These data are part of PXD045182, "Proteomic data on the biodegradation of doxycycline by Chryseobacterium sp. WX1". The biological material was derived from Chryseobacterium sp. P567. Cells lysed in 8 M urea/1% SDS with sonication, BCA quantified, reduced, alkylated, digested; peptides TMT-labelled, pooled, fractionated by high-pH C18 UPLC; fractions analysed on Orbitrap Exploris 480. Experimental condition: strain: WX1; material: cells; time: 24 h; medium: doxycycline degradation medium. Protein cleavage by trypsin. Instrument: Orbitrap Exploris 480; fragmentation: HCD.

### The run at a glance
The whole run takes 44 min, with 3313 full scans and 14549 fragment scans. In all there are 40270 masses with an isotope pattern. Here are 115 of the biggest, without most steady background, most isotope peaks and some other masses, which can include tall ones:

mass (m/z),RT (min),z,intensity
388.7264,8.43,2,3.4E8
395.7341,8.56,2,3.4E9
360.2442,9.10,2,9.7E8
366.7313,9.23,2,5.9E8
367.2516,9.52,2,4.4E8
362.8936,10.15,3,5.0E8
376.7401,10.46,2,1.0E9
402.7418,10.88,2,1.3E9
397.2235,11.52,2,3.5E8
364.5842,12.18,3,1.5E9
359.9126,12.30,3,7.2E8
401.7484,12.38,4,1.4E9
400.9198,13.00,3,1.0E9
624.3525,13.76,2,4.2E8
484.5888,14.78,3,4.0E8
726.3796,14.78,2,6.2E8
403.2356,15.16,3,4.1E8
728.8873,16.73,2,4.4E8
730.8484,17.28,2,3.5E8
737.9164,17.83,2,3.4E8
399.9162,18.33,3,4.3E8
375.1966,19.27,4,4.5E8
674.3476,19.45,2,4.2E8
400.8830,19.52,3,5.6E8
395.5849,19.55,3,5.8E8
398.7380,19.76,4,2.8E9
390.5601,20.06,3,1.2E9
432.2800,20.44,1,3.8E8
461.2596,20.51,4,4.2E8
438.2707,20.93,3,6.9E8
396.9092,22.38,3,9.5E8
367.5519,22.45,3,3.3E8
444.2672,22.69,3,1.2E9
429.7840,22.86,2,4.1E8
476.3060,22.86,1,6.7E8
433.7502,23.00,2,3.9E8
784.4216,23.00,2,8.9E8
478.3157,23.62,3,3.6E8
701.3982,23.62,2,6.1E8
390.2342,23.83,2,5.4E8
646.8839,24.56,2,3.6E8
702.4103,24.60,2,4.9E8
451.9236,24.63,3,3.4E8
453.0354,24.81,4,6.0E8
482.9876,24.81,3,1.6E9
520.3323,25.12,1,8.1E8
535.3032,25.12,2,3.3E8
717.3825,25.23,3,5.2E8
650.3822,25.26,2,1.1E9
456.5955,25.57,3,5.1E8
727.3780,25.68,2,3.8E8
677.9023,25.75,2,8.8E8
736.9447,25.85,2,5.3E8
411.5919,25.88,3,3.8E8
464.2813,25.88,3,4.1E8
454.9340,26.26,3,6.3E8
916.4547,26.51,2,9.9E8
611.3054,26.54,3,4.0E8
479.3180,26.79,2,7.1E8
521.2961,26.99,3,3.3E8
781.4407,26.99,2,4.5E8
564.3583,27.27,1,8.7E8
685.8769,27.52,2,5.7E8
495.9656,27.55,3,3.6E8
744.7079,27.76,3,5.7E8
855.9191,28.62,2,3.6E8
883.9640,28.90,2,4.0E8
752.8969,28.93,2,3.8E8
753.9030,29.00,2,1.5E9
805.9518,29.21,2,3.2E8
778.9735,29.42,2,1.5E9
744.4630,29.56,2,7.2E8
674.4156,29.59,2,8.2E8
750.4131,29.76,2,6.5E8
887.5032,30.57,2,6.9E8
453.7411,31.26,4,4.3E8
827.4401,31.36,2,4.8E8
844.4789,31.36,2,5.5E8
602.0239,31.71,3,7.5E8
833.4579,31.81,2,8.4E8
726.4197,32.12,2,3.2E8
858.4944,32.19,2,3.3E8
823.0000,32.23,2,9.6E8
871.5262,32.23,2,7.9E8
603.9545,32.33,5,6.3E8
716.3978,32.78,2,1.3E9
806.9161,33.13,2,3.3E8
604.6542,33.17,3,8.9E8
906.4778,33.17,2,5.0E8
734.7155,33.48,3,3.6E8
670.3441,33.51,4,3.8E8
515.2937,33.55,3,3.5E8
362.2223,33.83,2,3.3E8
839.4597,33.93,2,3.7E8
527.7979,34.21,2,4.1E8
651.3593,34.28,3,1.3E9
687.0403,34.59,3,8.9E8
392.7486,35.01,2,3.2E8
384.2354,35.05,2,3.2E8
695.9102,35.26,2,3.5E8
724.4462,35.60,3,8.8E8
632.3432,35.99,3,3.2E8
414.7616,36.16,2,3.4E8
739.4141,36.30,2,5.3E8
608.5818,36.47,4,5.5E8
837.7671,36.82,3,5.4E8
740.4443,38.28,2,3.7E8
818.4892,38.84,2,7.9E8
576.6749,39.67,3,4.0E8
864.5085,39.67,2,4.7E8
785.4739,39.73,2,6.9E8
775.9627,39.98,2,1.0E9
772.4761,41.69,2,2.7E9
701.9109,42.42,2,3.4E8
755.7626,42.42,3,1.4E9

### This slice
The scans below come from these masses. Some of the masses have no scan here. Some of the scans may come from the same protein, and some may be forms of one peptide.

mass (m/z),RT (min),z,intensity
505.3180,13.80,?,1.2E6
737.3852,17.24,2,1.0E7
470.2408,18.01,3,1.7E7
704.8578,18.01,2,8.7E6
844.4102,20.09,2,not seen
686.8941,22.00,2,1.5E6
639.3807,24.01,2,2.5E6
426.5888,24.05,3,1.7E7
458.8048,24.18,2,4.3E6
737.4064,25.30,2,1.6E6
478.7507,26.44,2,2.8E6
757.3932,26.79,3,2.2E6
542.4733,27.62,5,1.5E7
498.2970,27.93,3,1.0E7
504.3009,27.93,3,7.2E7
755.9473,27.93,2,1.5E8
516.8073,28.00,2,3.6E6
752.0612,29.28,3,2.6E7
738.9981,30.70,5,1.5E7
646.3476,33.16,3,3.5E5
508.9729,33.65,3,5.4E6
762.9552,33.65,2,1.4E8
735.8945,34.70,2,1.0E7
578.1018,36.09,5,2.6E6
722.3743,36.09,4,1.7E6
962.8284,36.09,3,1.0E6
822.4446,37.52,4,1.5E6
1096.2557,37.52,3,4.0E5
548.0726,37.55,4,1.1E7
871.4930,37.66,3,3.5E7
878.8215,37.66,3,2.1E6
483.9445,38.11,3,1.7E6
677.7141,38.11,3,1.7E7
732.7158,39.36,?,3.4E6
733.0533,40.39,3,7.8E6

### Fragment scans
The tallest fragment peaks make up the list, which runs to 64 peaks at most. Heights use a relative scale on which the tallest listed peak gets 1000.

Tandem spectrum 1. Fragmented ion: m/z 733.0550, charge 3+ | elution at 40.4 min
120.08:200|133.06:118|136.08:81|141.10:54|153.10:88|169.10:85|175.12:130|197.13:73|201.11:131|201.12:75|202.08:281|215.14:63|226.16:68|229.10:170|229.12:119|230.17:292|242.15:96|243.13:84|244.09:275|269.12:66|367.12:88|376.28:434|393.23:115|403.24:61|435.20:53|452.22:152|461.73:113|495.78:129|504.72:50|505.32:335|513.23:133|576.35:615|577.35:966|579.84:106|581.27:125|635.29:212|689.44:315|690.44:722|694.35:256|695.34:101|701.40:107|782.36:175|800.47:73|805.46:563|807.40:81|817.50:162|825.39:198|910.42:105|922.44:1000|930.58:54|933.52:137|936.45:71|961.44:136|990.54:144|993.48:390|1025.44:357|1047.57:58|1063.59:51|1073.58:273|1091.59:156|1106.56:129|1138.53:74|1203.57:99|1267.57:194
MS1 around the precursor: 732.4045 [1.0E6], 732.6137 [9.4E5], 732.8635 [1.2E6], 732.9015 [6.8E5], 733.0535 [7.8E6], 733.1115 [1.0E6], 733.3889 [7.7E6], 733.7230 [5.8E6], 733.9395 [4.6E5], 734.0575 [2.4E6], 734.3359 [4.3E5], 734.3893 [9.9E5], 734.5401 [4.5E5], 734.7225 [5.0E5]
Peaks accounted for: y1 +R = 175.12, y3 +NY = 452.22, y4 +E = 581.27, y5 +I = 694.35, y6 +M = 825.39, y7 +P = 922.44, y7^2+ = 461.73, y8 +A = 993.48, y9 +I = 1106.56, b1 +[+229.1629]-Y = 393.23, b3 +LA = 577.35, b4 +I = 690.44, b5 +D = 805.46, b6 +Q = 933.52, b7 +G = 990.54, b8 +T = 1091.59, y3-NH3 = 435.20, b8-H2O = 1073.58, a8 = 1063.59, internal AP-CO = 141.10, internal AP = 169.10, internal TI-H2O = 197.13, internal PM-CO = 201.11, internal ID-CO = 201.12, internal TI = 215.14, internal PM = 229.10, internal ID = 229.12, internal IE = 243.13, internal DQ = 244.09, immonium Y = 136.08, tag ion = 230.17
Call: [+229.1629]-YLAIDQGTIAPMIENYR 99%

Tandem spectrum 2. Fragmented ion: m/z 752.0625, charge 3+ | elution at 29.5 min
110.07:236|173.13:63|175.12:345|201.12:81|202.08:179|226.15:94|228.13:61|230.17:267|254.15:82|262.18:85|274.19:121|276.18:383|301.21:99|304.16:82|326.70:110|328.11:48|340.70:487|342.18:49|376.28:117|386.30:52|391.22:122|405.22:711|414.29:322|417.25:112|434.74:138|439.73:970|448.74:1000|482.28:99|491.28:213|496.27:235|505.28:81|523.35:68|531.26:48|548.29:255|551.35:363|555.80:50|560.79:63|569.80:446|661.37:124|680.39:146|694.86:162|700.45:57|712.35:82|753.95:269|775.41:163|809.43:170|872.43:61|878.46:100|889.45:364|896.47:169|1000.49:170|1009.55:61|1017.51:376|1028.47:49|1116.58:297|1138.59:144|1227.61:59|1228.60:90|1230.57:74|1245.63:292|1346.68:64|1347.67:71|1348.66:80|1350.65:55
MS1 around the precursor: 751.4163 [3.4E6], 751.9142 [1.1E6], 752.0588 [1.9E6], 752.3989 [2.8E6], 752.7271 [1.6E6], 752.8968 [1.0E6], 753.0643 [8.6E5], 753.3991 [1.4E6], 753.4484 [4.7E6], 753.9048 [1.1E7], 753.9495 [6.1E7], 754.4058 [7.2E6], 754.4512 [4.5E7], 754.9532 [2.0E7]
Peaks accounted for: y1 +R = 175.12, y2 +E = 304.16, y3 +I = 417.25, y4 +M = 548.29, y5 +I = 661.37, y6 +N = 775.41, y7 +N = 889.45, y8 +Q = 1017.51, y9 +V = 1116.58, y10 +E = 1245.63, b1 +[+229.1629]-A = 301.21, b2 +I = 414.29, b3 +H = 551.35, b3^2+ = 276.18, b4 +E = 680.39, b4^2+ = 340.70, b5 +E = 809.43, b5^2+ = 405.22, b6 +S = 896.47, b6^2+ = 448.74, b7 +I = 1009.55, b7^2+ = 505.28, b8 +E = 1138.59, b8^2+ = 569.80, y4-NH3 = 531.26, y7-NH3 = 872.43, y8-NH3 = 1000.49, y10-H2O = 1227.61, y10-NH3 = 1228.60, b6-H2O = 878.46, b6-H2O^2+ = 439.73, b7-H2O^2+ = 496.27, b8-H2O^2+ = 560.79, a2 = 386.30, a3 = 523.35, internal SI-CO = 173.13, internal SI = 201.12, internal VQ = 228.13, internal VQN = 342.18, immonium H = 110.07, tag ion = 230.17
Call: [+229.1629]-AIHEESIEVQNNIMIER 99%

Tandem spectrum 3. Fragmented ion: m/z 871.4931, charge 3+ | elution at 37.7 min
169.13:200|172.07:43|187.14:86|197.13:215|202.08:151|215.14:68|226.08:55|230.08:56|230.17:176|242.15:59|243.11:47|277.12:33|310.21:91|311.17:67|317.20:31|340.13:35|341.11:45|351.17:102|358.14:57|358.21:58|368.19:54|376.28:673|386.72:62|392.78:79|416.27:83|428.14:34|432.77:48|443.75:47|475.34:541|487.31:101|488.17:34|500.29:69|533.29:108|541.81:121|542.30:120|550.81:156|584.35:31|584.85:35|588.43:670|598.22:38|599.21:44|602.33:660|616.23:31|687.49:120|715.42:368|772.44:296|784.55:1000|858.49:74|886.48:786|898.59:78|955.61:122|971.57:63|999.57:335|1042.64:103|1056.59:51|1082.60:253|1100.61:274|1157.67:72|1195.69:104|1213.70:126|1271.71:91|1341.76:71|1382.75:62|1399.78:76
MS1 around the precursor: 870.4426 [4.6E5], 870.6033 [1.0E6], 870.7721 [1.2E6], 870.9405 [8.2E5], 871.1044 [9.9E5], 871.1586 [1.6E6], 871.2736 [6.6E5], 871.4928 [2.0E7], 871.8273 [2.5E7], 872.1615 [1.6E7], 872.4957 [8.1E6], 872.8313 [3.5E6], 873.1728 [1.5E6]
Peaks accounted for: y1 +K[+229.1629] = 376.28, y2 +V = 475.34, y3 +L = 588.43, y4 +V = 687.49, y5 +P = 784.55, y5^2+ = 392.78, y6 +N = 898.59, y7 +G = 955.61, y8 +S = 1042.64, y9 +D = 1157.67, y10 +N = 1271.71, y11 +Q = 1399.78, b1 +[+229.1629]-S = 317.20, b2 +V = 416.27, b3 +A = 487.31, b4 +D = 602.33, b5 +I = 715.42, b6 +G = 772.44, b7 +N = 886.48, b8 +I = 999.57, b9 +T = 1100.61, b10 +I = 1213.70, b11 +Q = 1341.76, y11-NH3 = 1382.75, b9-H2O = 1082.60, b10-H2O = 1195.69, a7 = 858.49, a8 = 971.57, internal PV-CO = 169.13, internal GN = 172.07, internal IT-CO = 187.14, internal PV = 197.13, internal IT = 215.14, internal ND = 230.08, internal IQ = 242.15, internal QN = 243.11, internal PVL = 310.21, internal NPV = 311.17, internal QND = 358.14, internal GNPV = 368.19, tag ion = 230.17
Call: [+229.1629]-SVADIGNITIQNDSGNPVLVK[+229.1629] 99%

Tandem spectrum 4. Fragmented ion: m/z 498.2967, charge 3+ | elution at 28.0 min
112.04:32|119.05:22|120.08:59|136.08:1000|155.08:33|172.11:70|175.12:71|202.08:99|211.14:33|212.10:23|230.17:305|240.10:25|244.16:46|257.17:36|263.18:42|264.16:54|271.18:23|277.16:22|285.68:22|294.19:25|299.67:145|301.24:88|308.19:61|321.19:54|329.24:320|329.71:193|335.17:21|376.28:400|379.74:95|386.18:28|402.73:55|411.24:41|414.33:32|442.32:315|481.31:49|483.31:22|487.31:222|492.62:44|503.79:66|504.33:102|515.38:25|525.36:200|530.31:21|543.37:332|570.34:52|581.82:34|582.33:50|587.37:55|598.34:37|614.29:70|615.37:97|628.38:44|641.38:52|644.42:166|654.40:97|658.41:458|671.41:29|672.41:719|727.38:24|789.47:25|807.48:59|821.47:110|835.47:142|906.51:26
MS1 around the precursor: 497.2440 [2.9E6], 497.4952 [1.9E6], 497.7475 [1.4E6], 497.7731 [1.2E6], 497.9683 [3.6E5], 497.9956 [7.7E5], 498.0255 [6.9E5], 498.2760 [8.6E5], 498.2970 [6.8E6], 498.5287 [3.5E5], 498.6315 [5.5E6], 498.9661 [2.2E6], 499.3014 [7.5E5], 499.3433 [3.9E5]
Peaks accounted for: y1 +K[+229.1629] = 376.28, y2 +Q = 504.33, y3 +T[-18.0106] = 587.37, y3^2+ = 294.19, y4 +A = 658.41, y4^2+ = 329.71, y5 +Y = 821.47, y5^2+ = 411.24, b1 +[+229.1629]-V = 329.24, b2 +I = 442.32, b3 +T = 543.37, b4 +E = 672.41, b5 +Y = 835.47, b6 +A = 906.51, y2-NH3 = 487.31, y2-NH3^2+ = 244.16, y3-NH3 = 570.34, y3-NH3^2+ = 285.68, y4-NH3 = 641.38, y4-NH3^2+ = 321.19, y5-NH3^2+ = 402.73, b3-H2O = 525.36, b4-H2O = 654.40, a1 = 301.24, a2 = 414.33, a3 = 515.38, a4 = 644.42, a5 = 807.48, precursor-NH3^3+ = 492.62, internal AT[-18.0106] = 155.08, internal T[-18.0106]Q = 212.10, immonium Y = 136.08, tag ion = 230.17
Call: [+229.1629]-VITEYAT[-18.0106]QK[+229.1629] 90%

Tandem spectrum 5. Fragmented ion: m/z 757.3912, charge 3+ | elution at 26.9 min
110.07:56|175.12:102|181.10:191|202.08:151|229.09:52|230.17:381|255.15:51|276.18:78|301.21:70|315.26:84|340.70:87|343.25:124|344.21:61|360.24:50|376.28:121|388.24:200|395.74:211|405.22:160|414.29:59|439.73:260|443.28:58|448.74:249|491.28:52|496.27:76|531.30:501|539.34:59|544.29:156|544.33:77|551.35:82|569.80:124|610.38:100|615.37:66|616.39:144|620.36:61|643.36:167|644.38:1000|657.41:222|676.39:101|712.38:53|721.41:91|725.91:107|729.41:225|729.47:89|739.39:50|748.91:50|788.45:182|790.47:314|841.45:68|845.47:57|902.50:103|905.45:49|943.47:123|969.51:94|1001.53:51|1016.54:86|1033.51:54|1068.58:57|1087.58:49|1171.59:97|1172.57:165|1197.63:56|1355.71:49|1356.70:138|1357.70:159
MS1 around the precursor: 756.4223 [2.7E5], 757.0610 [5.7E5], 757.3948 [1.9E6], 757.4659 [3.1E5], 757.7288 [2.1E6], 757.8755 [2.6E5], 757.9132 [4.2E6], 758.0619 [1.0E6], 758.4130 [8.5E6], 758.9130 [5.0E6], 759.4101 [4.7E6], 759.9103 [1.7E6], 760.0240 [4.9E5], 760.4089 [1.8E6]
Peaks accounted for: nothing assigned
Call: unidentified

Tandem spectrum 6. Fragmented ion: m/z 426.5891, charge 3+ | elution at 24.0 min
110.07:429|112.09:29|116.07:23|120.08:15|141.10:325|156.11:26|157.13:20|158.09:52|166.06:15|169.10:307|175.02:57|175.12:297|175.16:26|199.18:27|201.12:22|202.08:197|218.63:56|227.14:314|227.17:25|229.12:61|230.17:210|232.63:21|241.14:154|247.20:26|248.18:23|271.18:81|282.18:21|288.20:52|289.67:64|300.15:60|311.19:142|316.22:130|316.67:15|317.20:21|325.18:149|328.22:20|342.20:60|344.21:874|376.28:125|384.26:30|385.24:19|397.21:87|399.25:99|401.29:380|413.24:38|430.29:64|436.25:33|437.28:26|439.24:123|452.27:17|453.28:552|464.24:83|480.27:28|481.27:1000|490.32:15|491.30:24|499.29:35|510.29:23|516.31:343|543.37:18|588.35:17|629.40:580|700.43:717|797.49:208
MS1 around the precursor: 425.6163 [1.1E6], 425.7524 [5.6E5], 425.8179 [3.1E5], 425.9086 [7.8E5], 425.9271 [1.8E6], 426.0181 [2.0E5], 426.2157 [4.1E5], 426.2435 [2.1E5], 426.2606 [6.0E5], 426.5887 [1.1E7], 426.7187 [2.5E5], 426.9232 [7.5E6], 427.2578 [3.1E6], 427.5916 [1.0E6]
Peaks accounted for: y1 +R = 175.12, y2 +I = 288.20, y3 +L = 401.29, y4 +D = 516.31, y5 +I = 629.40, y6 +A = 700.43, y7 +P = 797.49, y7^2+ = 399.25, b1 +[+229.1629]-N = 344.21, b2 +H = 481.27, b2^2+ = 241.14, b3^2+ +P = 289.67, b4^2+ +A = 325.18, b6^2+ +ID = 439.24, y1-NH3 = 158.09, y2-NH3 = 271.18, y3-NH3 = 384.26, y4-NH3 = 499.29, b2-NH3 = 464.24, b2-NH3^2+ = 232.63, b4-NH3^2+ = 316.67, a1 = 316.22, a2 = 453.28, internal PA-CO = 141.10, internal PA = 169.10, internal LI-CO = 199.18, internal ID-CO = 201.12, internal LI = 227.17, internal ID = 229.12, internal PAI = 282.18, internal AID = 300.15, internal IDL = 342.20, internal PAID = 397.21, internal AIDL = 413.24, internal PAIDL = 510.29, immonium H = 110.07, immonium R-NH3 = 112.09, tag ion = 230.17
Call: [+229.1629]-NHPAIDLIR 99%

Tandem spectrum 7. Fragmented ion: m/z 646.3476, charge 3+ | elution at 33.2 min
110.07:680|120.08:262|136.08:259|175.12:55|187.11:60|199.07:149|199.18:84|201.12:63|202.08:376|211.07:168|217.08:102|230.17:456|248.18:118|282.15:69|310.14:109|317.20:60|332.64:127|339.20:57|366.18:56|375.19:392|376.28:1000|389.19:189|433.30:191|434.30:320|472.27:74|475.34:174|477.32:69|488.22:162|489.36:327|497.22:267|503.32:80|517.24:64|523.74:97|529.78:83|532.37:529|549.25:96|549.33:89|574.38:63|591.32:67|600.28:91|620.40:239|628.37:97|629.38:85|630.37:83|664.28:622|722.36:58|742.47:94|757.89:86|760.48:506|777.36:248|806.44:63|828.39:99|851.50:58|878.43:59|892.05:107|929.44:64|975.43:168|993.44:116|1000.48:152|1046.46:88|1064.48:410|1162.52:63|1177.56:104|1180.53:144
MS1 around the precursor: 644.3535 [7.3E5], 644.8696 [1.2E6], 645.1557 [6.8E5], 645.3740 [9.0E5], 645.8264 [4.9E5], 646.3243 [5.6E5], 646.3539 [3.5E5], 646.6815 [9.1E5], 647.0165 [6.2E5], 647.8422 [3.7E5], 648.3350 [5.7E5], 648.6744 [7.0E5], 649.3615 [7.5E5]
Peaks accounted for: y1 +K[+229.1629] = 376.28, y2 +V = 475.34, y3 +G = 532.37, y5 +LN[+0.9840] = 760.48, b3 +[+229.1629]-DGM[+15.9949] = 549.25, b4 +D = 664.28, b5 +I = 777.36, b7 +DT = 993.44, b8 +A = 1064.48, b9 +I = 1177.56, y4-H2O = 629.38, y4-NH3 = 630.37, b4-CH4SO = 600.28, b6-CH4SO = 828.39, b7-CH4SO = 929.44, b7-H2O = 975.43, b8-CH4SO = 1000.48, b8-H2O = 1046.46, a1 = 317.20, tag ion = 230.17
Call: [+229.1629]-DGM[+15.9949]DIDTAILN[+0.9840]GVK[+229.1629] 90%

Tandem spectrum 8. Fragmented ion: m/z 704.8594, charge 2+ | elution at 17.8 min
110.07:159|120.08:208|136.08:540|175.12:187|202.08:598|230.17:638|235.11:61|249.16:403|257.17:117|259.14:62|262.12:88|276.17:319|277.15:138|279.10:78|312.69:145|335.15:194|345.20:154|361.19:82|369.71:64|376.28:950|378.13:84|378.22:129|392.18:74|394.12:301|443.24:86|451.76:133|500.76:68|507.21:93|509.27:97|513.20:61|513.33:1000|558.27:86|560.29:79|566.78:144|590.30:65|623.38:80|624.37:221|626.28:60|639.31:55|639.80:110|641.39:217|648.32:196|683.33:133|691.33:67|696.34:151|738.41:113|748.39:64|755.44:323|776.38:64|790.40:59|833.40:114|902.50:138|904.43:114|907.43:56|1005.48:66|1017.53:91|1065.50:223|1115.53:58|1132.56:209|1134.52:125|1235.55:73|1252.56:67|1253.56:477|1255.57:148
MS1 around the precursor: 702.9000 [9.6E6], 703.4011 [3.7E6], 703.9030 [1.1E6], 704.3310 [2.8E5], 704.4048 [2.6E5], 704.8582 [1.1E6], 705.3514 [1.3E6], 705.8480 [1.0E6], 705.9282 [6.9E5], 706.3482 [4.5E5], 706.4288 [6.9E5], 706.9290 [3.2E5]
Peaks accounted for: y1 +K[+229.1629] = 376.28, y2 +H = 513.33, y3 +Q = 641.39, y4 +N = 755.44, y4^2+ = 378.22, y5 +F = 902.50, y5^2+ = 451.76, y6 +D = 1017.53, y6^2+ = 509.27, y7 +D = 1132.56, y7^2+ = 566.78, y8^2+ +Y = 648.32, b2 +IY = 277.15, b3 +D = 392.18, b4 +D = 507.21, y3-H2O = 623.38, y3-NH3 = 624.37, y4-NH3 = 738.41, y4-NH3^2+ = 369.71, y5-NH3^2+ = 443.24, y6-NH3^2+ = 500.76, y7-NH3 = 1115.53, y7-NH3^2+ = 558.27, y8-H2O^2+ = 639.31, y8-NH3^2+ = 639.80, a2 = 249.16, precursor-NH3^2+ = 696.34, internal FN = 262.12, internal YD = 279.10, internal DDF = 378.13, internal YDD = 394.12, immonium H = 110.07, immonium F = 120.08, immonium Y = 136.08, tag ion = 230.17
Call: IYDDFNQHK[+229.1629] 99%

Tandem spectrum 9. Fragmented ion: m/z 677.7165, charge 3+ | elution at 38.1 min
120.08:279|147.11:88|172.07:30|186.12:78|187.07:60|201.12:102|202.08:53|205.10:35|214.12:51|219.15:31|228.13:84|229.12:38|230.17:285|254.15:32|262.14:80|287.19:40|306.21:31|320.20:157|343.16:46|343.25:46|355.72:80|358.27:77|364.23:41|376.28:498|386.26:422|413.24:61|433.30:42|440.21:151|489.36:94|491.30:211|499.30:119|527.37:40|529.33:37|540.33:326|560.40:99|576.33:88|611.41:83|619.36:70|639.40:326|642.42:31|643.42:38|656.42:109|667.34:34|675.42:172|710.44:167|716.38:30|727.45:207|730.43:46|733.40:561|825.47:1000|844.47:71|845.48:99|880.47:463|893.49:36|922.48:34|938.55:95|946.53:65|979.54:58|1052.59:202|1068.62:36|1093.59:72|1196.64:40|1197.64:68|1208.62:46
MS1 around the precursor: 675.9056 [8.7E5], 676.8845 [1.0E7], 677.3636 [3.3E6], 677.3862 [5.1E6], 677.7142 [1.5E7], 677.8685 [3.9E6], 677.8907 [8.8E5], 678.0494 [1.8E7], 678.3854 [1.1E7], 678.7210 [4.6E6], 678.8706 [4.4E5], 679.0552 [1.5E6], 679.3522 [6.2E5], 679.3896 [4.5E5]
Peaks accounted for: y1 +K[+229.1629] = 376.28, y2 +D = 491.30, y3 +Q = 619.36, y5 +GG = 733.40, y6 +F = 880.47, y7 +V = 979.54, y8 +N = 1093.59, b1 +[+229.1629]-G = 287.19, b2 +V = 386.26, b4 +PG = 540.33, b5 +V = 639.40, b6 +A = 710.44, b7 +D = 825.47, b8 +I = 938.55, b9 +N = 1052.59, y5-NH3 = 716.38, a2 = 358.27, a5 = 611.41, internal NV-CO = 186.12, internal AD = 187.07, internal DI-CO = 201.12, internal FG = 205.10, internal NV = 214.12, internal IN = 228.13, internal DI = 229.12, internal VPG = 254.15, internal DIN = 343.16, internal PGVAD = 440.21, immonium F = 120.08, tag ion = 230.17
Call: [+229.1629]-GVPGVADINVFGGQDK[+229.1629] 99%

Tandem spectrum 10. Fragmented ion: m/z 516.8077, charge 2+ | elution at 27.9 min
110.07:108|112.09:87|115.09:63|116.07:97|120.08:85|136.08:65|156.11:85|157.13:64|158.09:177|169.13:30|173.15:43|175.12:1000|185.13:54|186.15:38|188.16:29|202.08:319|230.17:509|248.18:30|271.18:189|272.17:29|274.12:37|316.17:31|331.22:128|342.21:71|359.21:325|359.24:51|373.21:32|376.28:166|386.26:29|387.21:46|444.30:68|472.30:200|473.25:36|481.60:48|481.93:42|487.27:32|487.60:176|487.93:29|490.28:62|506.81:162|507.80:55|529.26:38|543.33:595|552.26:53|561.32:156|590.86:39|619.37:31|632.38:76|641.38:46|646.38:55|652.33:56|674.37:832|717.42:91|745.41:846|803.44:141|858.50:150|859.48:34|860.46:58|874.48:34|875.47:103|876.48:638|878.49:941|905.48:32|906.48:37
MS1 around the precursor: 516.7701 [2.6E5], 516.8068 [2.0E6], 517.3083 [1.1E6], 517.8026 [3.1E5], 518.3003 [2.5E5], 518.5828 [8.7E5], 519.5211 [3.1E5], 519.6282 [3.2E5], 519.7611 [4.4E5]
Peaks accounted for: y1 +R = 175.12, y3 +AL = 359.24, y4 +M = 490.28, y5 +A = 561.32, b1 +[+229.1629]-E = 359.21, b2 +I = 472.30, b3 +A = 543.33, b4 +M = 674.37, b5 +A = 745.41, b6 +L = 858.50, y1-NH3 = 158.09, y2-NH3 = 271.18, y3-NH3 = 342.21, y4-NH3 = 473.25, a1 = 331.22, a2 = 444.30, a4 = 646.38, a5 = 717.42, precursor-H2O^2+ = 507.80, internal IA-CO = 157.13, internal IA = 185.13, internal AMA = 274.12, internal IAM = 316.17, internal IAMA = 387.21, immonium R-NH3 = 112.09, tag ion = 230.17
Call: [+229.1629]-EIAMALR 99%

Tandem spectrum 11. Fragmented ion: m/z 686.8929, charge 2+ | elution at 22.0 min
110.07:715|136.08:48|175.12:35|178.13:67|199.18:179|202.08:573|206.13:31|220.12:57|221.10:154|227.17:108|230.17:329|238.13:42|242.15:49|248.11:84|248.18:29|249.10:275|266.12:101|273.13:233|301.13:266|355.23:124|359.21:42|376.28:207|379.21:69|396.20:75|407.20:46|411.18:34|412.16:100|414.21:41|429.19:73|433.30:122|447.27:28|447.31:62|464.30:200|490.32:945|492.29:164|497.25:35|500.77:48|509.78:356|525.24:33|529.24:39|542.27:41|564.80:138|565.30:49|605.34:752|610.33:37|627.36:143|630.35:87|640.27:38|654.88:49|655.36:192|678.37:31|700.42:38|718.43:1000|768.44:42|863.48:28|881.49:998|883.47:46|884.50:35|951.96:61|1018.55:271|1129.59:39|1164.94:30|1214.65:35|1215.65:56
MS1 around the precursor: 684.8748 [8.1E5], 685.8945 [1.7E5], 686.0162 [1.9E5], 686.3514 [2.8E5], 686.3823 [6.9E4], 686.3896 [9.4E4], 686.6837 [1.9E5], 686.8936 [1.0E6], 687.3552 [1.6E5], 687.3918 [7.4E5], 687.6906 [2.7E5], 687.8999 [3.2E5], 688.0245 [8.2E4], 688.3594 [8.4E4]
Peaks accounted for: y1 +K[+229.1629] = 376.28, y2 +G = 433.30, y3 +G = 490.32, y4 +D = 605.34, y5 +L = 718.43, y6 +Y = 881.49, y7 +H = 1018.55, y7^2+ = 509.78, y9^2+ +LQ = 630.35, b2 +LL = 227.17, b3 +Q = 355.23, b4 +H = 492.29, b5 +Y = 655.36, b6 +L = 768.44, b7 +D = 883.47, y5-H2O = 700.42, y6-H2O = 863.48, y7-H2O^2+ = 500.77, y8-H2O^2+ = 564.80, y8-NH3^2+ = 565.30, a2 = 199.18, a4 = 464.30, a5 = 627.36, internal QH-CO = 238.13, internal LQ = 242.15, internal QH = 266.12, internal HY-CO = 273.13, internal HY = 301.13, internal LQH = 379.21, internal HYL = 414.21, internal QHY = 429.19, internal HYLD = 529.24, internal LQHY = 542.27, immonium H = 110.07, immonium Y = 136.08, tag ion = 230.17
Call: LLQHYLDGGK[+229.1629] 99%

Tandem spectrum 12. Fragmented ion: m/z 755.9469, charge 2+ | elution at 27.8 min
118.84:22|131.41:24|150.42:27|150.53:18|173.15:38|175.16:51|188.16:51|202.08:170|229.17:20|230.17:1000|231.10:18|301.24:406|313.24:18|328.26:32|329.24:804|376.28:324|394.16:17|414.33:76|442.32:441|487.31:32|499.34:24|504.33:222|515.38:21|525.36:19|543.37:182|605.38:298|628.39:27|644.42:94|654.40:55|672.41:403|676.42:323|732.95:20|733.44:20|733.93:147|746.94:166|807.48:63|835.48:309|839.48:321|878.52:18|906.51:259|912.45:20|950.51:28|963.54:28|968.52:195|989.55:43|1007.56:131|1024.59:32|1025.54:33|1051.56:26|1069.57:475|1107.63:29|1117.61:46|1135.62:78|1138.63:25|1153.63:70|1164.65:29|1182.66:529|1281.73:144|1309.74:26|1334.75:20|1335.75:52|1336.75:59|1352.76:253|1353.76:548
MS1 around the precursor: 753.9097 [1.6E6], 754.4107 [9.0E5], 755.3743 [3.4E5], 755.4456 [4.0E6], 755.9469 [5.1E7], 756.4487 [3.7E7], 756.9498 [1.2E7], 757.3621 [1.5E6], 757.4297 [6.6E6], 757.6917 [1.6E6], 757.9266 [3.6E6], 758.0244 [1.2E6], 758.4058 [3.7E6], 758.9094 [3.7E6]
Compared with scan 4, the neutral mass is about 18.01 Da heavier. The peaks in common include that scan's b1, b2, b3, b4, b5, b6, y1 and y2. Moved by the same mass: scan 4's y3 to 605.38, y4 to 676.42, y5 to 839.48.
Peaks accounted for: y1 +K[+229.1629] = 376.28, y2 +Q = 504.33, y3 +T = 605.38, y4 +A = 676.42, y5 +Y = 839.48, y6 +E = 968.52, y7 +T = 1069.57, y8 +I = 1182.66, b1 +[+229.1629]-V = 329.24, b2 +I = 442.32, b3 +T = 543.37, b4 +E = 672.41, b5 +Y = 835.48, b6 +A = 906.51, b7 +T = 1007.56, b8 +Q = 1135.62, y2-NH3 = 487.31, y6-H2O = 950.51, y7-H2O = 1051.56, y8-H2O = 1164.65, b3-H2O = 525.36, b4-H2O = 654.40, b7-H2O = 989.55, b8-H2O = 1117.61, a1 = 301.24, a2 = 414.33, a3 = 515.38, a4 = 644.42, a5 = 807.48, a6 = 878.52, a8 = 1107.63, precursor-H2O^2+ = 746.94, internal TE = 231.10, internal TEY = 394.16, tag ion = 230.17
Call: [+229.1629]-VITEYATQK[+229.1629] 99%

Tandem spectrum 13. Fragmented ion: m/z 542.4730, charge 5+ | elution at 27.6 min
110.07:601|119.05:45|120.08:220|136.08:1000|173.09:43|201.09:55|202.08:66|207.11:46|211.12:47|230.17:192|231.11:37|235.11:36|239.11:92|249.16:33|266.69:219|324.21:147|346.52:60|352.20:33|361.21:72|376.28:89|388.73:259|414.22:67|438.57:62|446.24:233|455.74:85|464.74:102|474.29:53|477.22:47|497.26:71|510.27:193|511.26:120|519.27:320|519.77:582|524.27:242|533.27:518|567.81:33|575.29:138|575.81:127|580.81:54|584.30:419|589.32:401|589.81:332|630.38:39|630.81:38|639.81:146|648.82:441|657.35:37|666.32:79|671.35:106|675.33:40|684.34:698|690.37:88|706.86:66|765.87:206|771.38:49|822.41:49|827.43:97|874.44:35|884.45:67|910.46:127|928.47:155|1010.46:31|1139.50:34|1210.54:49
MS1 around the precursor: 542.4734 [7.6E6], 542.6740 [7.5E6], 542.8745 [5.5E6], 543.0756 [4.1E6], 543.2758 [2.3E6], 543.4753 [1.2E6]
Peaks accounted for: y1 +K[+229.1629] = 376.28, y2^2+ +R = 266.69, y3^2+ +D = 324.21, y4^2+ +E = 388.73, y5^2+ +D = 446.24, y6^2+ +F = 519.77, y7^2+ +E = 584.30, y8^2+ +E = 648.82, y9^2+ +A = 684.34, y10^2+ +Y = 765.87, y11^2+ +L = 822.41, b1 +[+229.1629]-M = 361.21, b2 +I = 474.29, b3 +D = 589.32, b4 +T = 690.37, b5 +H = 827.43, b5^2+ = 414.22, b6 +T = 928.47, b6^2+ = 464.74, b7^2+ +H = 533.27, b8^2+ +L = 589.81, b9^2+ +Y = 671.35, b10^2+ +A = 706.86, b11^2+ +E = 771.38, y3-NH3 = 630.38, y5-NH3 = 874.44, y6-NH3^2+ = 511.26, y7-H2O^2+ = 575.29, y8-H2O^2+ = 639.81, y9-H2O^2+ = 675.33, b6-H2O = 910.46, b6-H2O^2+ = 455.74, b7-H2O^2+ = 524.27, b8-H2O^2+ = 580.81, internal AE-CO = 173.09, internal AE = 201.09, internal YA-CO = 207.11, internal TH-CO = 211.12, internal YA = 235.11, internal TH = 239.11, internal THL = 352.20, internal THTH = 477.22, immonium H = 110.07, immonium F = 120.08, immonium Y = 136.08, tag ion = 230.17
Call: [+229.1629]-MIDTHTHLYAEEFDEDRK[+229.1629] 99%

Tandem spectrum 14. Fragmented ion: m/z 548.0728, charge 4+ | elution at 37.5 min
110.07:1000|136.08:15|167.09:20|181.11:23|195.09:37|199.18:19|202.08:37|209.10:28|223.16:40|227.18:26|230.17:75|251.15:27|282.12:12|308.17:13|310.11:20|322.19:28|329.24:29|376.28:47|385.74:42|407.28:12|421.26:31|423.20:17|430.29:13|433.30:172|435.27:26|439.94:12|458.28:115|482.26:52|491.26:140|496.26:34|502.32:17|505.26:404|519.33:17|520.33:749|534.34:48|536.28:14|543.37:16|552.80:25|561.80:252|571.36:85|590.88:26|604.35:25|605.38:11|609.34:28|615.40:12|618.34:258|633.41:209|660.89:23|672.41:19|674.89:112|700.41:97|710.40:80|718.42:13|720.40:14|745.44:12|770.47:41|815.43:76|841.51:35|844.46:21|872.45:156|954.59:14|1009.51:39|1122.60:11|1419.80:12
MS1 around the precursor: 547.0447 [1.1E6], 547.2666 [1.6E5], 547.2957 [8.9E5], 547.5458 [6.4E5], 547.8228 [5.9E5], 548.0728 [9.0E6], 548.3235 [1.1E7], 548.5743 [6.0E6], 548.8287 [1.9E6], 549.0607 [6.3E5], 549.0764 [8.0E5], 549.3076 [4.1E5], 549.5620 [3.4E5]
Peaks accounted for: y1 +K[+229.1629] = 376.28, y2 +G = 433.30, y3 +S = 520.33, y4 +I = 633.41, y5 +H = 770.47, y5^2+ = 385.74, y6 +A = 841.51, y6^2+ = 421.26, y7 +I = 954.59, y8^2+ +L = 534.34, y9^2+ +I = 590.88, y10^3+ +H = 439.94, y12^2+ +N[+0.9840]G = 745.44, b1 +[+229.1629]-V = 329.24, b2 +E = 458.28, b3 +L = 571.36, b4 +E = 700.41, b5 +N[+0.9840] = 815.43, b6 +G = 872.45, b7 +H = 1009.51, b7^2+ = 505.26, b8 +I = 1122.60, b8^2+ = 561.80, b9^2+ +L = 618.34, b10^2+ +I = 674.89, b11 +A = 1419.80, b11^2+ = 710.40, y3-H2O = 502.32, y4-H2O = 615.40, b7-H2O^2+ = 496.26, b8-H2O^2+ = 552.80, b9-H2O^2+ = 609.34, a2 = 430.29, a3 = 543.37, a4 = 672.41, a6 = 844.46, internal GH-CO = 167.09, internal AH-CO = 181.11, internal GH = 195.09, internal IL-CO = 199.18, internal AH = 209.10, internal HI-CO = 223.16, internal IL = 227.18, internal HI = 251.15, internal GHI = 308.17, internal N[+0.9840]GH = 310.11, internal IAH = 322.19, internal N[+0.9840]GHI = 423.20, internal LIAH = 435.27, immonium H = 110.07, tag ion = 230.17
Call: [+229.1629]-VELEN[+0.9840]GHILIAHISGK[+229.1629] 99%

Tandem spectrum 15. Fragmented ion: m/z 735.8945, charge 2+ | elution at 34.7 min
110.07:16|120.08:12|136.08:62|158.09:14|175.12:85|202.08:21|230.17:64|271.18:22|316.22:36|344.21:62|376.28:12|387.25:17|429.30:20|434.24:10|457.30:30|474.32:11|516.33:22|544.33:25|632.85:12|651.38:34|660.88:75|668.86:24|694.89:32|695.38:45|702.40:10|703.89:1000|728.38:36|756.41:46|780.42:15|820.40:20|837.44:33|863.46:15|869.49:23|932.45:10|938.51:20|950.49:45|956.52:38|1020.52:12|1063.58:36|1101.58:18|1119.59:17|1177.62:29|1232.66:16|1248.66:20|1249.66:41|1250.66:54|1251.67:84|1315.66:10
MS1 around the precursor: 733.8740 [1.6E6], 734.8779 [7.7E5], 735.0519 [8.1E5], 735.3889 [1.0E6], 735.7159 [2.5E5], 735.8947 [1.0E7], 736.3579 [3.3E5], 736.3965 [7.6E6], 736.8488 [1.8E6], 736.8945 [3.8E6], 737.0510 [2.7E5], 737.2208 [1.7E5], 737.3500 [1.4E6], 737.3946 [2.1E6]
Peaks accounted for: y1 +R = 175.12, y5 = 651.38, y6 +E = 780.42, b1 +[+229.1629]-N = 344.21, b2 +L = 457.30, b3 +S = 544.33, b5 +M[+15.9949]E = 820.40, b7 +LS = 1020.52, y1-NH3 = 158.09, y2-NH3 = 271.18, y3-NH3 = 434.24, y7-CH4SO = 863.46, y8-CH4SO = 950.49, y9-CH4SO = 1063.58, b5-CH4SO = 756.41, b6-CH4SO = 869.49, b7-CH4SO = 956.52, b8-CH4SO = 1119.59, a1 = 316.22, a2 = 429.30, a3 = 516.33, precursor-CH4SO^2+ = 703.89, immonium Y = 136.08, tag ion = 230.17
Call: [+229.1629]-NLSM[+15.9949]ELSYLR 99%

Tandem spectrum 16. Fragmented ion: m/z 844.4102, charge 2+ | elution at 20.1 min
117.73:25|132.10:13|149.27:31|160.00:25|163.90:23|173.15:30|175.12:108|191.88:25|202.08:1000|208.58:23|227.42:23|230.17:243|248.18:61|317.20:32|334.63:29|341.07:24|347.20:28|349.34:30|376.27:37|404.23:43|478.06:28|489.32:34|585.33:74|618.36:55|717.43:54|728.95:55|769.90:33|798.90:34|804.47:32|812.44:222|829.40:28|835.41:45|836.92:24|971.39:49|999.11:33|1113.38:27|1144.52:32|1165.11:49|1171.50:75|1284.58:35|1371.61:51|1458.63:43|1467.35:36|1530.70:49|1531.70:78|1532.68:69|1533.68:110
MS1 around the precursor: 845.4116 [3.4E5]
Peaks accounted for: y1 +R = 175.12, y7 = 971.39, y9 +TV = 1171.50, y10 +I = 1284.58, y11 +S = 1371.61, b1 +[+229.1629]-S = 317.20, b2 +S = 404.23, b4 +IT = 618.36, b5 +V = 717.43, b6 +S = 804.47, a3 = 489.32, precursor-H2O^2+ = 835.41, tag ion = 230.17
Call: [+229.1629]-SSITVSQEC[+57.0215]YER 99%

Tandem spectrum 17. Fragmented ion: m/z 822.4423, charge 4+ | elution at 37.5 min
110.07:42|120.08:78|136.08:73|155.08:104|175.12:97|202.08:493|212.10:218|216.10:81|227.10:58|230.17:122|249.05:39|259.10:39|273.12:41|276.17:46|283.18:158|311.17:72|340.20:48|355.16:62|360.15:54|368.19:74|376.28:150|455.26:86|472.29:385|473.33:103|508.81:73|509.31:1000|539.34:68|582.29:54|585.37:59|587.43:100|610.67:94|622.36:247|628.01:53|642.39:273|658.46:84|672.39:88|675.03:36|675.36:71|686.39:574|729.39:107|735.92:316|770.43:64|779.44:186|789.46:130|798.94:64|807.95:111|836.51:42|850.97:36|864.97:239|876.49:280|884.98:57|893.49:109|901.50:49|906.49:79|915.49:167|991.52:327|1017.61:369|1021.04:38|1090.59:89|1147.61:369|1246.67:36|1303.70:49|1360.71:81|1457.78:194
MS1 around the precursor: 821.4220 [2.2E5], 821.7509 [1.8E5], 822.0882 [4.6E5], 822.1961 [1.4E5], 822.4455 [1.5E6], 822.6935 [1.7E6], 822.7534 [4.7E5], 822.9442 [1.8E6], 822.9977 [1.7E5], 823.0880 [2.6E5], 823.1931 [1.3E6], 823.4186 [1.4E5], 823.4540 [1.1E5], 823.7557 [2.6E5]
Peaks accounted for: y1 +R = 175.12, y2 +T = 276.17, y4 +PV = 472.29, y5 +L = 585.37, y6 +G = 642.39, y7 +F = 789.46, y8 +S = 876.49, y9 +D = 991.52, y10 +V = 1090.59, y11 +G = 1147.61, y12 +V = 1246.67, y13 +G = 1303.70, y14 +G = 1360.71, y15 +P = 1457.78, y15^2+ = 729.39, b1 +[+229.1629]-K[+229.1629] = 587.43, b2 +A = 658.46, b5 +PFD = 1017.61, b5^2+ = 509.31, b7^2+ +PE = 622.36, b8^2+ +Q = 686.39, b9^2+ +V = 735.92, b10^2+ +S = 779.44, b11^2+ +G = 807.95, b12^2+ +N = 864.97, b13^2+ +T = 915.49, b16^2+ +PGG = 1021.04, y4-NH3 = 455.26, b10-H2O^2+ = 770.43, b11-H2O^2+ = 798.94, b13-H2O^2+ = 906.49, internal PG = 155.08, internal PGG = 212.10, internal NT = 216.10, internal PE = 227.10, internal SGN = 259.10, internal GNT = 273.12, internal PGGV = 311.17, internal PEQ = 355.16, internal SGNT = 360.15, internal PGGVG = 368.19, immonium F = 120.08, tag ion = 230.17
Call: [+229.1629]-K[+229.1629]APFDPEQVSGNTPGGVGVDSFGLPVTR 99%

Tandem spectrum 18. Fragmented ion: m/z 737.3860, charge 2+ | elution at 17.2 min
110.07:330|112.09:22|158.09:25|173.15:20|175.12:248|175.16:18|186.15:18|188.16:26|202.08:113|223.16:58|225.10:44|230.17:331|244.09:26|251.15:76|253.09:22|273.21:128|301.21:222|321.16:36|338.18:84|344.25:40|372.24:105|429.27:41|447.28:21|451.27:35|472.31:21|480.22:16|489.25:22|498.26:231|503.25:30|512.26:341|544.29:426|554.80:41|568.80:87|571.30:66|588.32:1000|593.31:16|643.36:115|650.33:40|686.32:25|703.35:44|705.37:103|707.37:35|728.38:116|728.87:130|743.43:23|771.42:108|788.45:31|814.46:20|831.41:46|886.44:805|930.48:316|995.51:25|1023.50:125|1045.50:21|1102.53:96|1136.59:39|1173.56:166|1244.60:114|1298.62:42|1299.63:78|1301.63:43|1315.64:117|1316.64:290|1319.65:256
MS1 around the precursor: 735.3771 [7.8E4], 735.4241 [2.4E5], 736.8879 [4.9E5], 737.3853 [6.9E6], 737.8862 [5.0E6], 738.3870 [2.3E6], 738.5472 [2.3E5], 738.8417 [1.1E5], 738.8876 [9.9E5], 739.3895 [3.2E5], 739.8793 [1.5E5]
Peaks accounted for: y1 +R = 175.12, y2 +Y = 338.18, y3 +I = 451.27, y4 +H = 588.32, y5 +D = 703.35, y6 +Q = 831.41, y7 +V = 930.48, y8 +D = 1045.50, y9 +G = 1102.53, y10 +A = 1173.56, b1 +[+229.1629]-A = 301.21, b2 +A = 372.24, b3 +G = 429.27, b4 +D = 544.29, b5 +V = 643.36, b6 +Q = 771.42, b7 +D = 886.44, b8 +H = 1023.50, b8^2+ = 512.26, b9 +I = 1136.59, b9^2+ = 568.80, b10^2+ +Y = 650.33, y1-NH3 = 158.09, y2-NH3 = 321.16, y4-NH3 = 571.30, y5-NH3 = 686.32, b8-H2O^2+ = 503.25, a1 = 273.21, a2 = 344.25, a6 = 743.43, a8 = 995.51, precursor-H2O^2+ = 728.38, precursor-NH3^2+ = 728.87, internal HI-CO = 223.16, internal DH-CO = 225.10, internal QD = 244.09, internal HI = 251.15, internal DH = 253.09, internal VQDH = 480.22, immonium H = 110.07, immonium R-NH3 = 112.09, tag ion = 230.17
Call: [+229.1629]-AAGDVQDHIYR 99%

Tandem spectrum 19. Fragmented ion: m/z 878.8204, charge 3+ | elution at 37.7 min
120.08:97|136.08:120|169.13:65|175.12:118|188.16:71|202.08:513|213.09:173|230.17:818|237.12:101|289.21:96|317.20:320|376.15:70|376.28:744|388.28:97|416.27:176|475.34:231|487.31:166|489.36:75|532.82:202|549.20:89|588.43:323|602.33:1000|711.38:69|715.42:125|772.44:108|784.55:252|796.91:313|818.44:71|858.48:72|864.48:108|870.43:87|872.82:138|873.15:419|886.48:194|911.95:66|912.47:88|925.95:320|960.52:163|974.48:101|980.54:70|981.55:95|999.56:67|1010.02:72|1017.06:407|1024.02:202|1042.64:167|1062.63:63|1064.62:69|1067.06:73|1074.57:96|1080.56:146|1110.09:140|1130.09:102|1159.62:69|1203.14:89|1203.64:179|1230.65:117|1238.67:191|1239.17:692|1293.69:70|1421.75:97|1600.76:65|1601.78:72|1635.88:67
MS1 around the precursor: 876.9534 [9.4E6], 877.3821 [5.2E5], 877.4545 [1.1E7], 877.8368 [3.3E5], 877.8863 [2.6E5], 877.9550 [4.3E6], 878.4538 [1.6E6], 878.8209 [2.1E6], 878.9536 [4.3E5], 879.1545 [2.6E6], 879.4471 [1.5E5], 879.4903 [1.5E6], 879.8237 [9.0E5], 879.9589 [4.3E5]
Relative to scan 3, this peptide measures about 21.98 Da heavier. Recurring here: that scan's b6, b7, b8, y1, y2, y3, y5 and y8. Moved by the same mass: scan 3's y10 to 1293.69, y11 to 1421.75.
Peaks accounted for: y1 +K[+229.1629] = 376.28, y2 +V = 475.34, y3 +L = 588.43, y5 +PV = 784.55, y8 +SGN = 1042.64, y10 +ND[+21.9819] = 1293.69, y11 +Q = 1421.75, y11^2+ = 711.38, y13 +TI = 1635.88, y13^2+ = 818.44, y16^2+ +GNI = 960.52, y17^2+ +I = 1017.06, y18^2+ +D = 1074.57, y19^2+ +A = 1110.09, y20^2+ +V = 1159.62, b1 +[+229.1629]-S = 317.20, b2 +V = 416.27, b3 +A = 487.31, b4 +D = 602.33, b5 +I = 715.42, b6 +G = 772.44, b7 +N = 886.48, b8 +I = 999.56, b8-H2O = 981.55, a1 = 289.21, a2 = 388.28, precursor-H2O^3+ = 872.82, precursor-NH3^3+ = 873.15, tag ion = 230.17
Call: [+229.1629]-SVADIGNITIQNDSGNPVLVK[+229.1629], carrying a sodium ion in place of a proton (+21.982 Da) at an undetermined site 90%

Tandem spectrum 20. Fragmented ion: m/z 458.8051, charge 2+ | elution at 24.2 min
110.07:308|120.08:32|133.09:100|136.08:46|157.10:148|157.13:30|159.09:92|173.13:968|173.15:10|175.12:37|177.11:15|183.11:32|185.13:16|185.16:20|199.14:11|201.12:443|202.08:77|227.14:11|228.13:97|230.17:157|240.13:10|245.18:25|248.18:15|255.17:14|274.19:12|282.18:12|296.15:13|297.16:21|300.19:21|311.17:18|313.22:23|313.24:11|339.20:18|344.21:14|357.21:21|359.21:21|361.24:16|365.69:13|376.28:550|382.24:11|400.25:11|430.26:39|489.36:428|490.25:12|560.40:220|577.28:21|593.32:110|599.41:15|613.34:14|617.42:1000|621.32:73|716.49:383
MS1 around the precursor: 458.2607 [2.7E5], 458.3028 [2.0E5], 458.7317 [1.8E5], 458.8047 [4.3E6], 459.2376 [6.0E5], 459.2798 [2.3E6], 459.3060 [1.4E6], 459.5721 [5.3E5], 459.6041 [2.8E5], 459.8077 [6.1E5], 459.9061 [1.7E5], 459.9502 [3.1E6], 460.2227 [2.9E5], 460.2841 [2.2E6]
Peaks accounted for: y1 +K[+229.1629] = 376.28, y2 +L = 489.36, y3 +A = 560.40, y4 +G = 617.42, y5 +V = 716.49, b2 +SI = 201.12, b3 +V = 300.19, b4 +G = 357.21, y4-H2O = 599.41, b2-H2O = 183.11, b3-H2O = 282.18, b4-H2O = 339.20, a2 = 173.13, internal VG = 157.10, internal AL-CO = 157.13, internal AL = 185.13, internal VGA = 228.13, tag ion = 230.17
Call: SIVGALK[+229.1629] 98%

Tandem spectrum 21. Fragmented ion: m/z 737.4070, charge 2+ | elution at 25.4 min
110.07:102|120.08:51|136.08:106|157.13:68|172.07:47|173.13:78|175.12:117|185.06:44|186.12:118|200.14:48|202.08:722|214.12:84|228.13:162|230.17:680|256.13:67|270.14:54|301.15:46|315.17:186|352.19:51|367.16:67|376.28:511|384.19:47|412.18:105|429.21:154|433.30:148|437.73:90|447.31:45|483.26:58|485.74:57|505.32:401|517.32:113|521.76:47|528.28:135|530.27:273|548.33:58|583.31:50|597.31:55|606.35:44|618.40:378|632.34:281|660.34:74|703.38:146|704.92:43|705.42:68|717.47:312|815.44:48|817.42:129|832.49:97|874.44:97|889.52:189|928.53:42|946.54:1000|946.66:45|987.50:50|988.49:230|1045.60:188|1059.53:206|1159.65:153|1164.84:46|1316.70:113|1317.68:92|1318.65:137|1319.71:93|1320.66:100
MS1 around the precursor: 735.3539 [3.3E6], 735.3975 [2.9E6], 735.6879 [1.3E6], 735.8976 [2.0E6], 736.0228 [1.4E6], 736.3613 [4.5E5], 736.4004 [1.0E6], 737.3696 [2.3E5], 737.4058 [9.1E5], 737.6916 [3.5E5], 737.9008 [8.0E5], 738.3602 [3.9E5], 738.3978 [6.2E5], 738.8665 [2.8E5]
Peaks accounted for: y1 +K[+229.1629] = 376.28, y2 +E = 505.32, y3 +I = 618.40, y4 +V = 717.47, y5 +D = 832.49, y6 +G = 889.52, y7 +G = 946.54, y8 +V = 1045.60, y9 +N = 1159.65, b3 +SNL = 315.17, b4 +N = 429.21, b5 +V = 528.28, y7-H2O = 928.53, b2-NH3 = 185.06, b4-NH3 = 412.18, internal NV-CO = 186.12, internal NL-CO = 200.14, internal NV = 214.12, internal NL = 228.13, tag ion = 230.17
Call: SNLNVGGDVIEK[+229.1629] 99%

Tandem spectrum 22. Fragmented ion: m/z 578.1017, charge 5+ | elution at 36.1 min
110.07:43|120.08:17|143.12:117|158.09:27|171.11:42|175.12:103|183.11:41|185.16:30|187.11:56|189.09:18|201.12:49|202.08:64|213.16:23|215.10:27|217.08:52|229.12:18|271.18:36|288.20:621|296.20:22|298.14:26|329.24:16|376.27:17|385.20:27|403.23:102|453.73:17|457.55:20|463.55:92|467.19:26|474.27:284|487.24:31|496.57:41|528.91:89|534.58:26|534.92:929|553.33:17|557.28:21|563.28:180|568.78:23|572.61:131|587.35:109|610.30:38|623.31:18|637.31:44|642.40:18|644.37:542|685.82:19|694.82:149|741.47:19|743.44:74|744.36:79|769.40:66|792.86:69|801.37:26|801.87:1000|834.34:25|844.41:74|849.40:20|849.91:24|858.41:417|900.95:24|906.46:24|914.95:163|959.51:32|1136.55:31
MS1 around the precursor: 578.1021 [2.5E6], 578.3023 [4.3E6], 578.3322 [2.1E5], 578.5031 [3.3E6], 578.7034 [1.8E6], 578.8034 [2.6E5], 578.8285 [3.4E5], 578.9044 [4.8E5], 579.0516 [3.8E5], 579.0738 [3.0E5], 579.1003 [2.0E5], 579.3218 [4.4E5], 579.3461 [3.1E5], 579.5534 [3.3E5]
Peaks accounted for: y1 +R = 175.12, y2 +L = 288.20, y3 +D = 403.23, y4 +A = 474.27, y5 +L = 587.35, y6 +G = 644.37, y7 +V = 743.44, y9 +TD = 959.51, b1 +[+229.1629]-V = 329.24, b3 +SH = 553.33, b5 +TD = 769.40, b5^2+ = 385.20, b6 +H = 906.46, b6^2+ = 453.73, b8 +TE = 1136.55, b8^2+ = 568.78, b9^2+ +H = 637.31, b10^2+ +D = 694.82, b10^3+ = 463.55, b11^2+ +V = 744.36, b11^3+ = 496.57, b12^2+ +D = 801.87, b12^3+ = 534.92, b13^2+ +I = 858.41, b13^3+ = 572.61, b14^2+ +L = 914.95, b14^3+ = 610.30, y1-NH3 = 158.09, y2-NH3 = 271.18, b10-H2O^2+ = 685.82, b12-H2O^2+ = 792.86, b13-H2O^2+ = 849.40, internal GL-CO = 143.12, internal GL = 171.11, internal VT-H2O = 183.11, internal LV-CO = 185.16, internal DV-CO = 187.11, internal TD-CO = 189.09, internal VT = 201.12, internal LV = 213.16, internal DV = 215.10, internal TD = 217.08, internal DI = 229.12, internal HDVD = 467.19, immonium H = 110.07, b13-H2O^2+ M+1 = 849.91
Call: [+229.1629]-VSHTDHTEHDVDILVTDVGLADLR 99%

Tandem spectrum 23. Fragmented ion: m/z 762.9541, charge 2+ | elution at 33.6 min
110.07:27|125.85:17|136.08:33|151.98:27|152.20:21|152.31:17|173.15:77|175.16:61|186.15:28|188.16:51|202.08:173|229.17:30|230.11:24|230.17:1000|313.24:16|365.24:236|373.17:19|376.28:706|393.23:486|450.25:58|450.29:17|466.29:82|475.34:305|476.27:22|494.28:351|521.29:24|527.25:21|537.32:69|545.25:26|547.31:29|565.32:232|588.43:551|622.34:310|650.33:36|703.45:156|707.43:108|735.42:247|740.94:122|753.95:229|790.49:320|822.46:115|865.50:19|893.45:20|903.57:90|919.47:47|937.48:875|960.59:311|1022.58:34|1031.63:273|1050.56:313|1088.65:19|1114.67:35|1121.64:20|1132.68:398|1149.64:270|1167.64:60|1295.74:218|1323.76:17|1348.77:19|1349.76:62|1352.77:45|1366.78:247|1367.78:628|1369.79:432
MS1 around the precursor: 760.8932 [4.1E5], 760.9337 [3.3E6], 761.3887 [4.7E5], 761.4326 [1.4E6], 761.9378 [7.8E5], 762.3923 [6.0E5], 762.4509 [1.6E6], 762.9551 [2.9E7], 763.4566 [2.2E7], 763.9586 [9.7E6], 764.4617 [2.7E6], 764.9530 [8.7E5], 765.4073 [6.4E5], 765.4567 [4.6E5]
Peaks accounted for: y1 +K[+229.1629] = 376.28, y2 +V = 475.34, y3 +I = 588.43, y4 +D = 703.45, y5 +S = 790.49, y6 +L = 903.57, y7 +G = 960.59, y8 +A = 1031.63, y9 +T = 1132.68, b1 +[+229.1629]-Y = 393.23, b2 +T = 494.28, b3 +A = 565.32, b4 +G = 622.34, b5 +L = 735.42, b6 +S = 822.46, b7 +D = 937.48, b8 +I = 1050.56, b9 +V = 1149.64, y9-H2O = 1114.67, b2-H2O = 476.27, b3-H2O = 547.31, b7-H2O = 919.47, a1 = 365.24, a2 = 466.29, a3 = 537.32, a5 = 707.43, a8 = 1022.58, a9 = 1121.64, precursor-H2O^2+ = 753.95, internal TAG = 230.11, internal GLSD = 373.17, immonium Y = 136.08, tag ion = 230.17
Call: [+229.1629]-YTAGLSDIVK[+229.1629] 99%

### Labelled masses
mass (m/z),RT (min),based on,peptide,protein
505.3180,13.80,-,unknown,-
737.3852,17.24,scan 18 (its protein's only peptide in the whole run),[+229.1629]-AAGDVQDHIYR,trxB (rests on one peptide)
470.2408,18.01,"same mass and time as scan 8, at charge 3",IYDDFNQHK[+229.1629],PglZ domain-containing protein (A0A411DJM0)
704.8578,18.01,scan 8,IYDDFNQHK[+229.1629],PglZ domain-containing protein (A0A411DJM0)
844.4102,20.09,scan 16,[+229.1629]-SSITVSQEC[+57.0215]YER,Succinate CoA transferase (A0A411DQ81)
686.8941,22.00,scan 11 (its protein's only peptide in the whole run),LLQHYLDGGK[+229.1629],rnr (rests on one peptide)
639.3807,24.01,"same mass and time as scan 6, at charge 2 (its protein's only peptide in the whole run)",[+229.1629]-NHPAIDLIR,DUF2461 domain-containing protein (A0A411DHN0) (rests on one peptide)
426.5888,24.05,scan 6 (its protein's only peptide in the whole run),[+229.1629]-NHPAIDLIR,DUF2461 domain-containing protein (A0A411DHN0) (rests on one peptide)
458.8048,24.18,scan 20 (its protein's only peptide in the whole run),SIVGALK[+229.1629],ATP-binding cassette domain-containing protein (A0A411DMH7) (rests on one peptide)
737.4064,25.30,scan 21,SNLNVGGDVIEK[+229.1629],Efflux RND transporter permease subunit (A0A411DI43)
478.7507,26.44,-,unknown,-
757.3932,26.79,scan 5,unknown,-
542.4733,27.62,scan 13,[+229.1629]-MIDTHTHLYAEEFDEDRK[+229.1629],TatD family deoxyribonuclease (A0A411DQW3)
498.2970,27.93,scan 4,[+229.1629]-VITEYAT[-18.0106]QK[+229.1629],chorismate mutase (A0A411DT62)
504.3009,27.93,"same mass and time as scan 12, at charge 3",[+229.1629]-VITEYATQK[+229.1629],chorismate mutase (A0A411DT62)
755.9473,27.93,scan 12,[+229.1629]-VITEYATQK[+229.1629],chorismate mutase (A0A411DT62)
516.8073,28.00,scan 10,[+229.1629]-EIAMALR,chorismate mutase (A0A411DT62)
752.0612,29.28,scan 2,[+229.1629]-AIHEESIEVQNNIMIER,chorismate mutase (A0A411DT62)
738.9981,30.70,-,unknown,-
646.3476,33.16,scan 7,[+229.1629]-DGM[+15.9949]DIDTAILN[+0.9840]GVK[+229.1629],Efflux RND transporter permease subunit (A0A411DI43)
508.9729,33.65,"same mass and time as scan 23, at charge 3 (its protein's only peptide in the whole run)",[+229.1629]-YTAGLSDIVK[+229.1629],PorT family protein (A0A411DMQ9) (rests on one peptide)
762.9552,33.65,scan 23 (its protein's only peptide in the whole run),[+229.1629]-YTAGLSDIVK[+229.1629],PorT family protein (A0A411DMQ9) (rests on one peptide)
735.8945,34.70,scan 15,[+229.1629]-NLSM[+15.9949]ELSYLR,PglZ domain-containing protein (A0A411DJM0)
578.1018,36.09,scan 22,[+229.1629]-VSHTDHTEHDVDILVTDVGLADLR,Succinate CoA transferase (A0A411DQ81)
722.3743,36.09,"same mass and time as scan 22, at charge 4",[+229.1629]-VSHTDHTEHDVDILVTDVGLADLR,Succinate CoA transferase (A0A411DQ81)
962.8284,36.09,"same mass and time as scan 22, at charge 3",[+229.1629]-VSHTDHTEHDVDILVTDVGLADLR,Succinate CoA transferase (A0A411DQ81)
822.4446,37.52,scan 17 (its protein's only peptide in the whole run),[+229.1629]-K[+229.1629]APFDPEQVSGNTPGGVGVDSFGLPVTR,SusC/RagA family TonB-linked outer membrane protein (A0A411DRF0) (rests on one peptide)
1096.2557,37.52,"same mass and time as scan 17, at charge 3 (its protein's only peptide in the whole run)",[+229.1629]-K[+229.1629]APFDPEQVSGNTPGGVGVDSFGLPVTR,SusC/RagA family TonB-linked outer membrane protein (A0A411DRF0) (rests on one peptide)
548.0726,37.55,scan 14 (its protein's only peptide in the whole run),[+229.1629]-VELEN[+0.9840]GHILIAHISGK[+229.1629],infA (rests on one peptide)
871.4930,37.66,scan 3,[+229.1629]-SVADIGNITIQNDSGNPVLVK[+229.1629],Efflux RND transporter permease subunit (A0A411DI43)
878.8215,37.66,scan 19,[+229.1629]-SVADIGNITIQNDSGNPVLVK[+229.1629] + a sodium ion in place of a proton (+21.982 Da) (site open),Efflux RND transporter permease subunit (A0A411DI43)
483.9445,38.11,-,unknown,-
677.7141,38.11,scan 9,[+229.1629]-GVPGVADINVFGGQDK[+229.1629],Efflux RND transporter permease subunit (A0A411DI43)
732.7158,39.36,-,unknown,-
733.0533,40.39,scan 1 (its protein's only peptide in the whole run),[+229.1629]-YLAIDQGTIAPMIENYR,Beta-glucosidase (A0AAD0YR90) (rests on one peptide)

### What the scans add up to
- Scans 2, 4, 10 and 12: 3 peptides of chorismate mutase (EU348_21155, A0A411DT62, Chryseobacterium indologenes). These scans cover residues 121-127, 318-326 and 343-359 of its 359 residues.
- Scans 3, 7, 9, 19 and 21: 4 peptides of Efflux RND transporter permease subunit (EU348_02275, A0A411DI43, Chryseobacterium indologenes). These scans cover residues 169-184, 212-223, 238-258 and 950-963 of its 1032 residues.
- Scans 8 and 15: 2 peptides of PglZ domain-containing protein (EU348_04975, A0A411DJM0, Chryseobacterium indologenes). These scans cover residues 138-147 and 336-344 of its 514 residues.
- Scans 16 and 22: 2 peptides of Succinate CoA transferase (EU348_15530, A0A411DQ81, Chryseobacterium indologenes). These scans cover residues 308-319 and 412-435 of its 503 residues.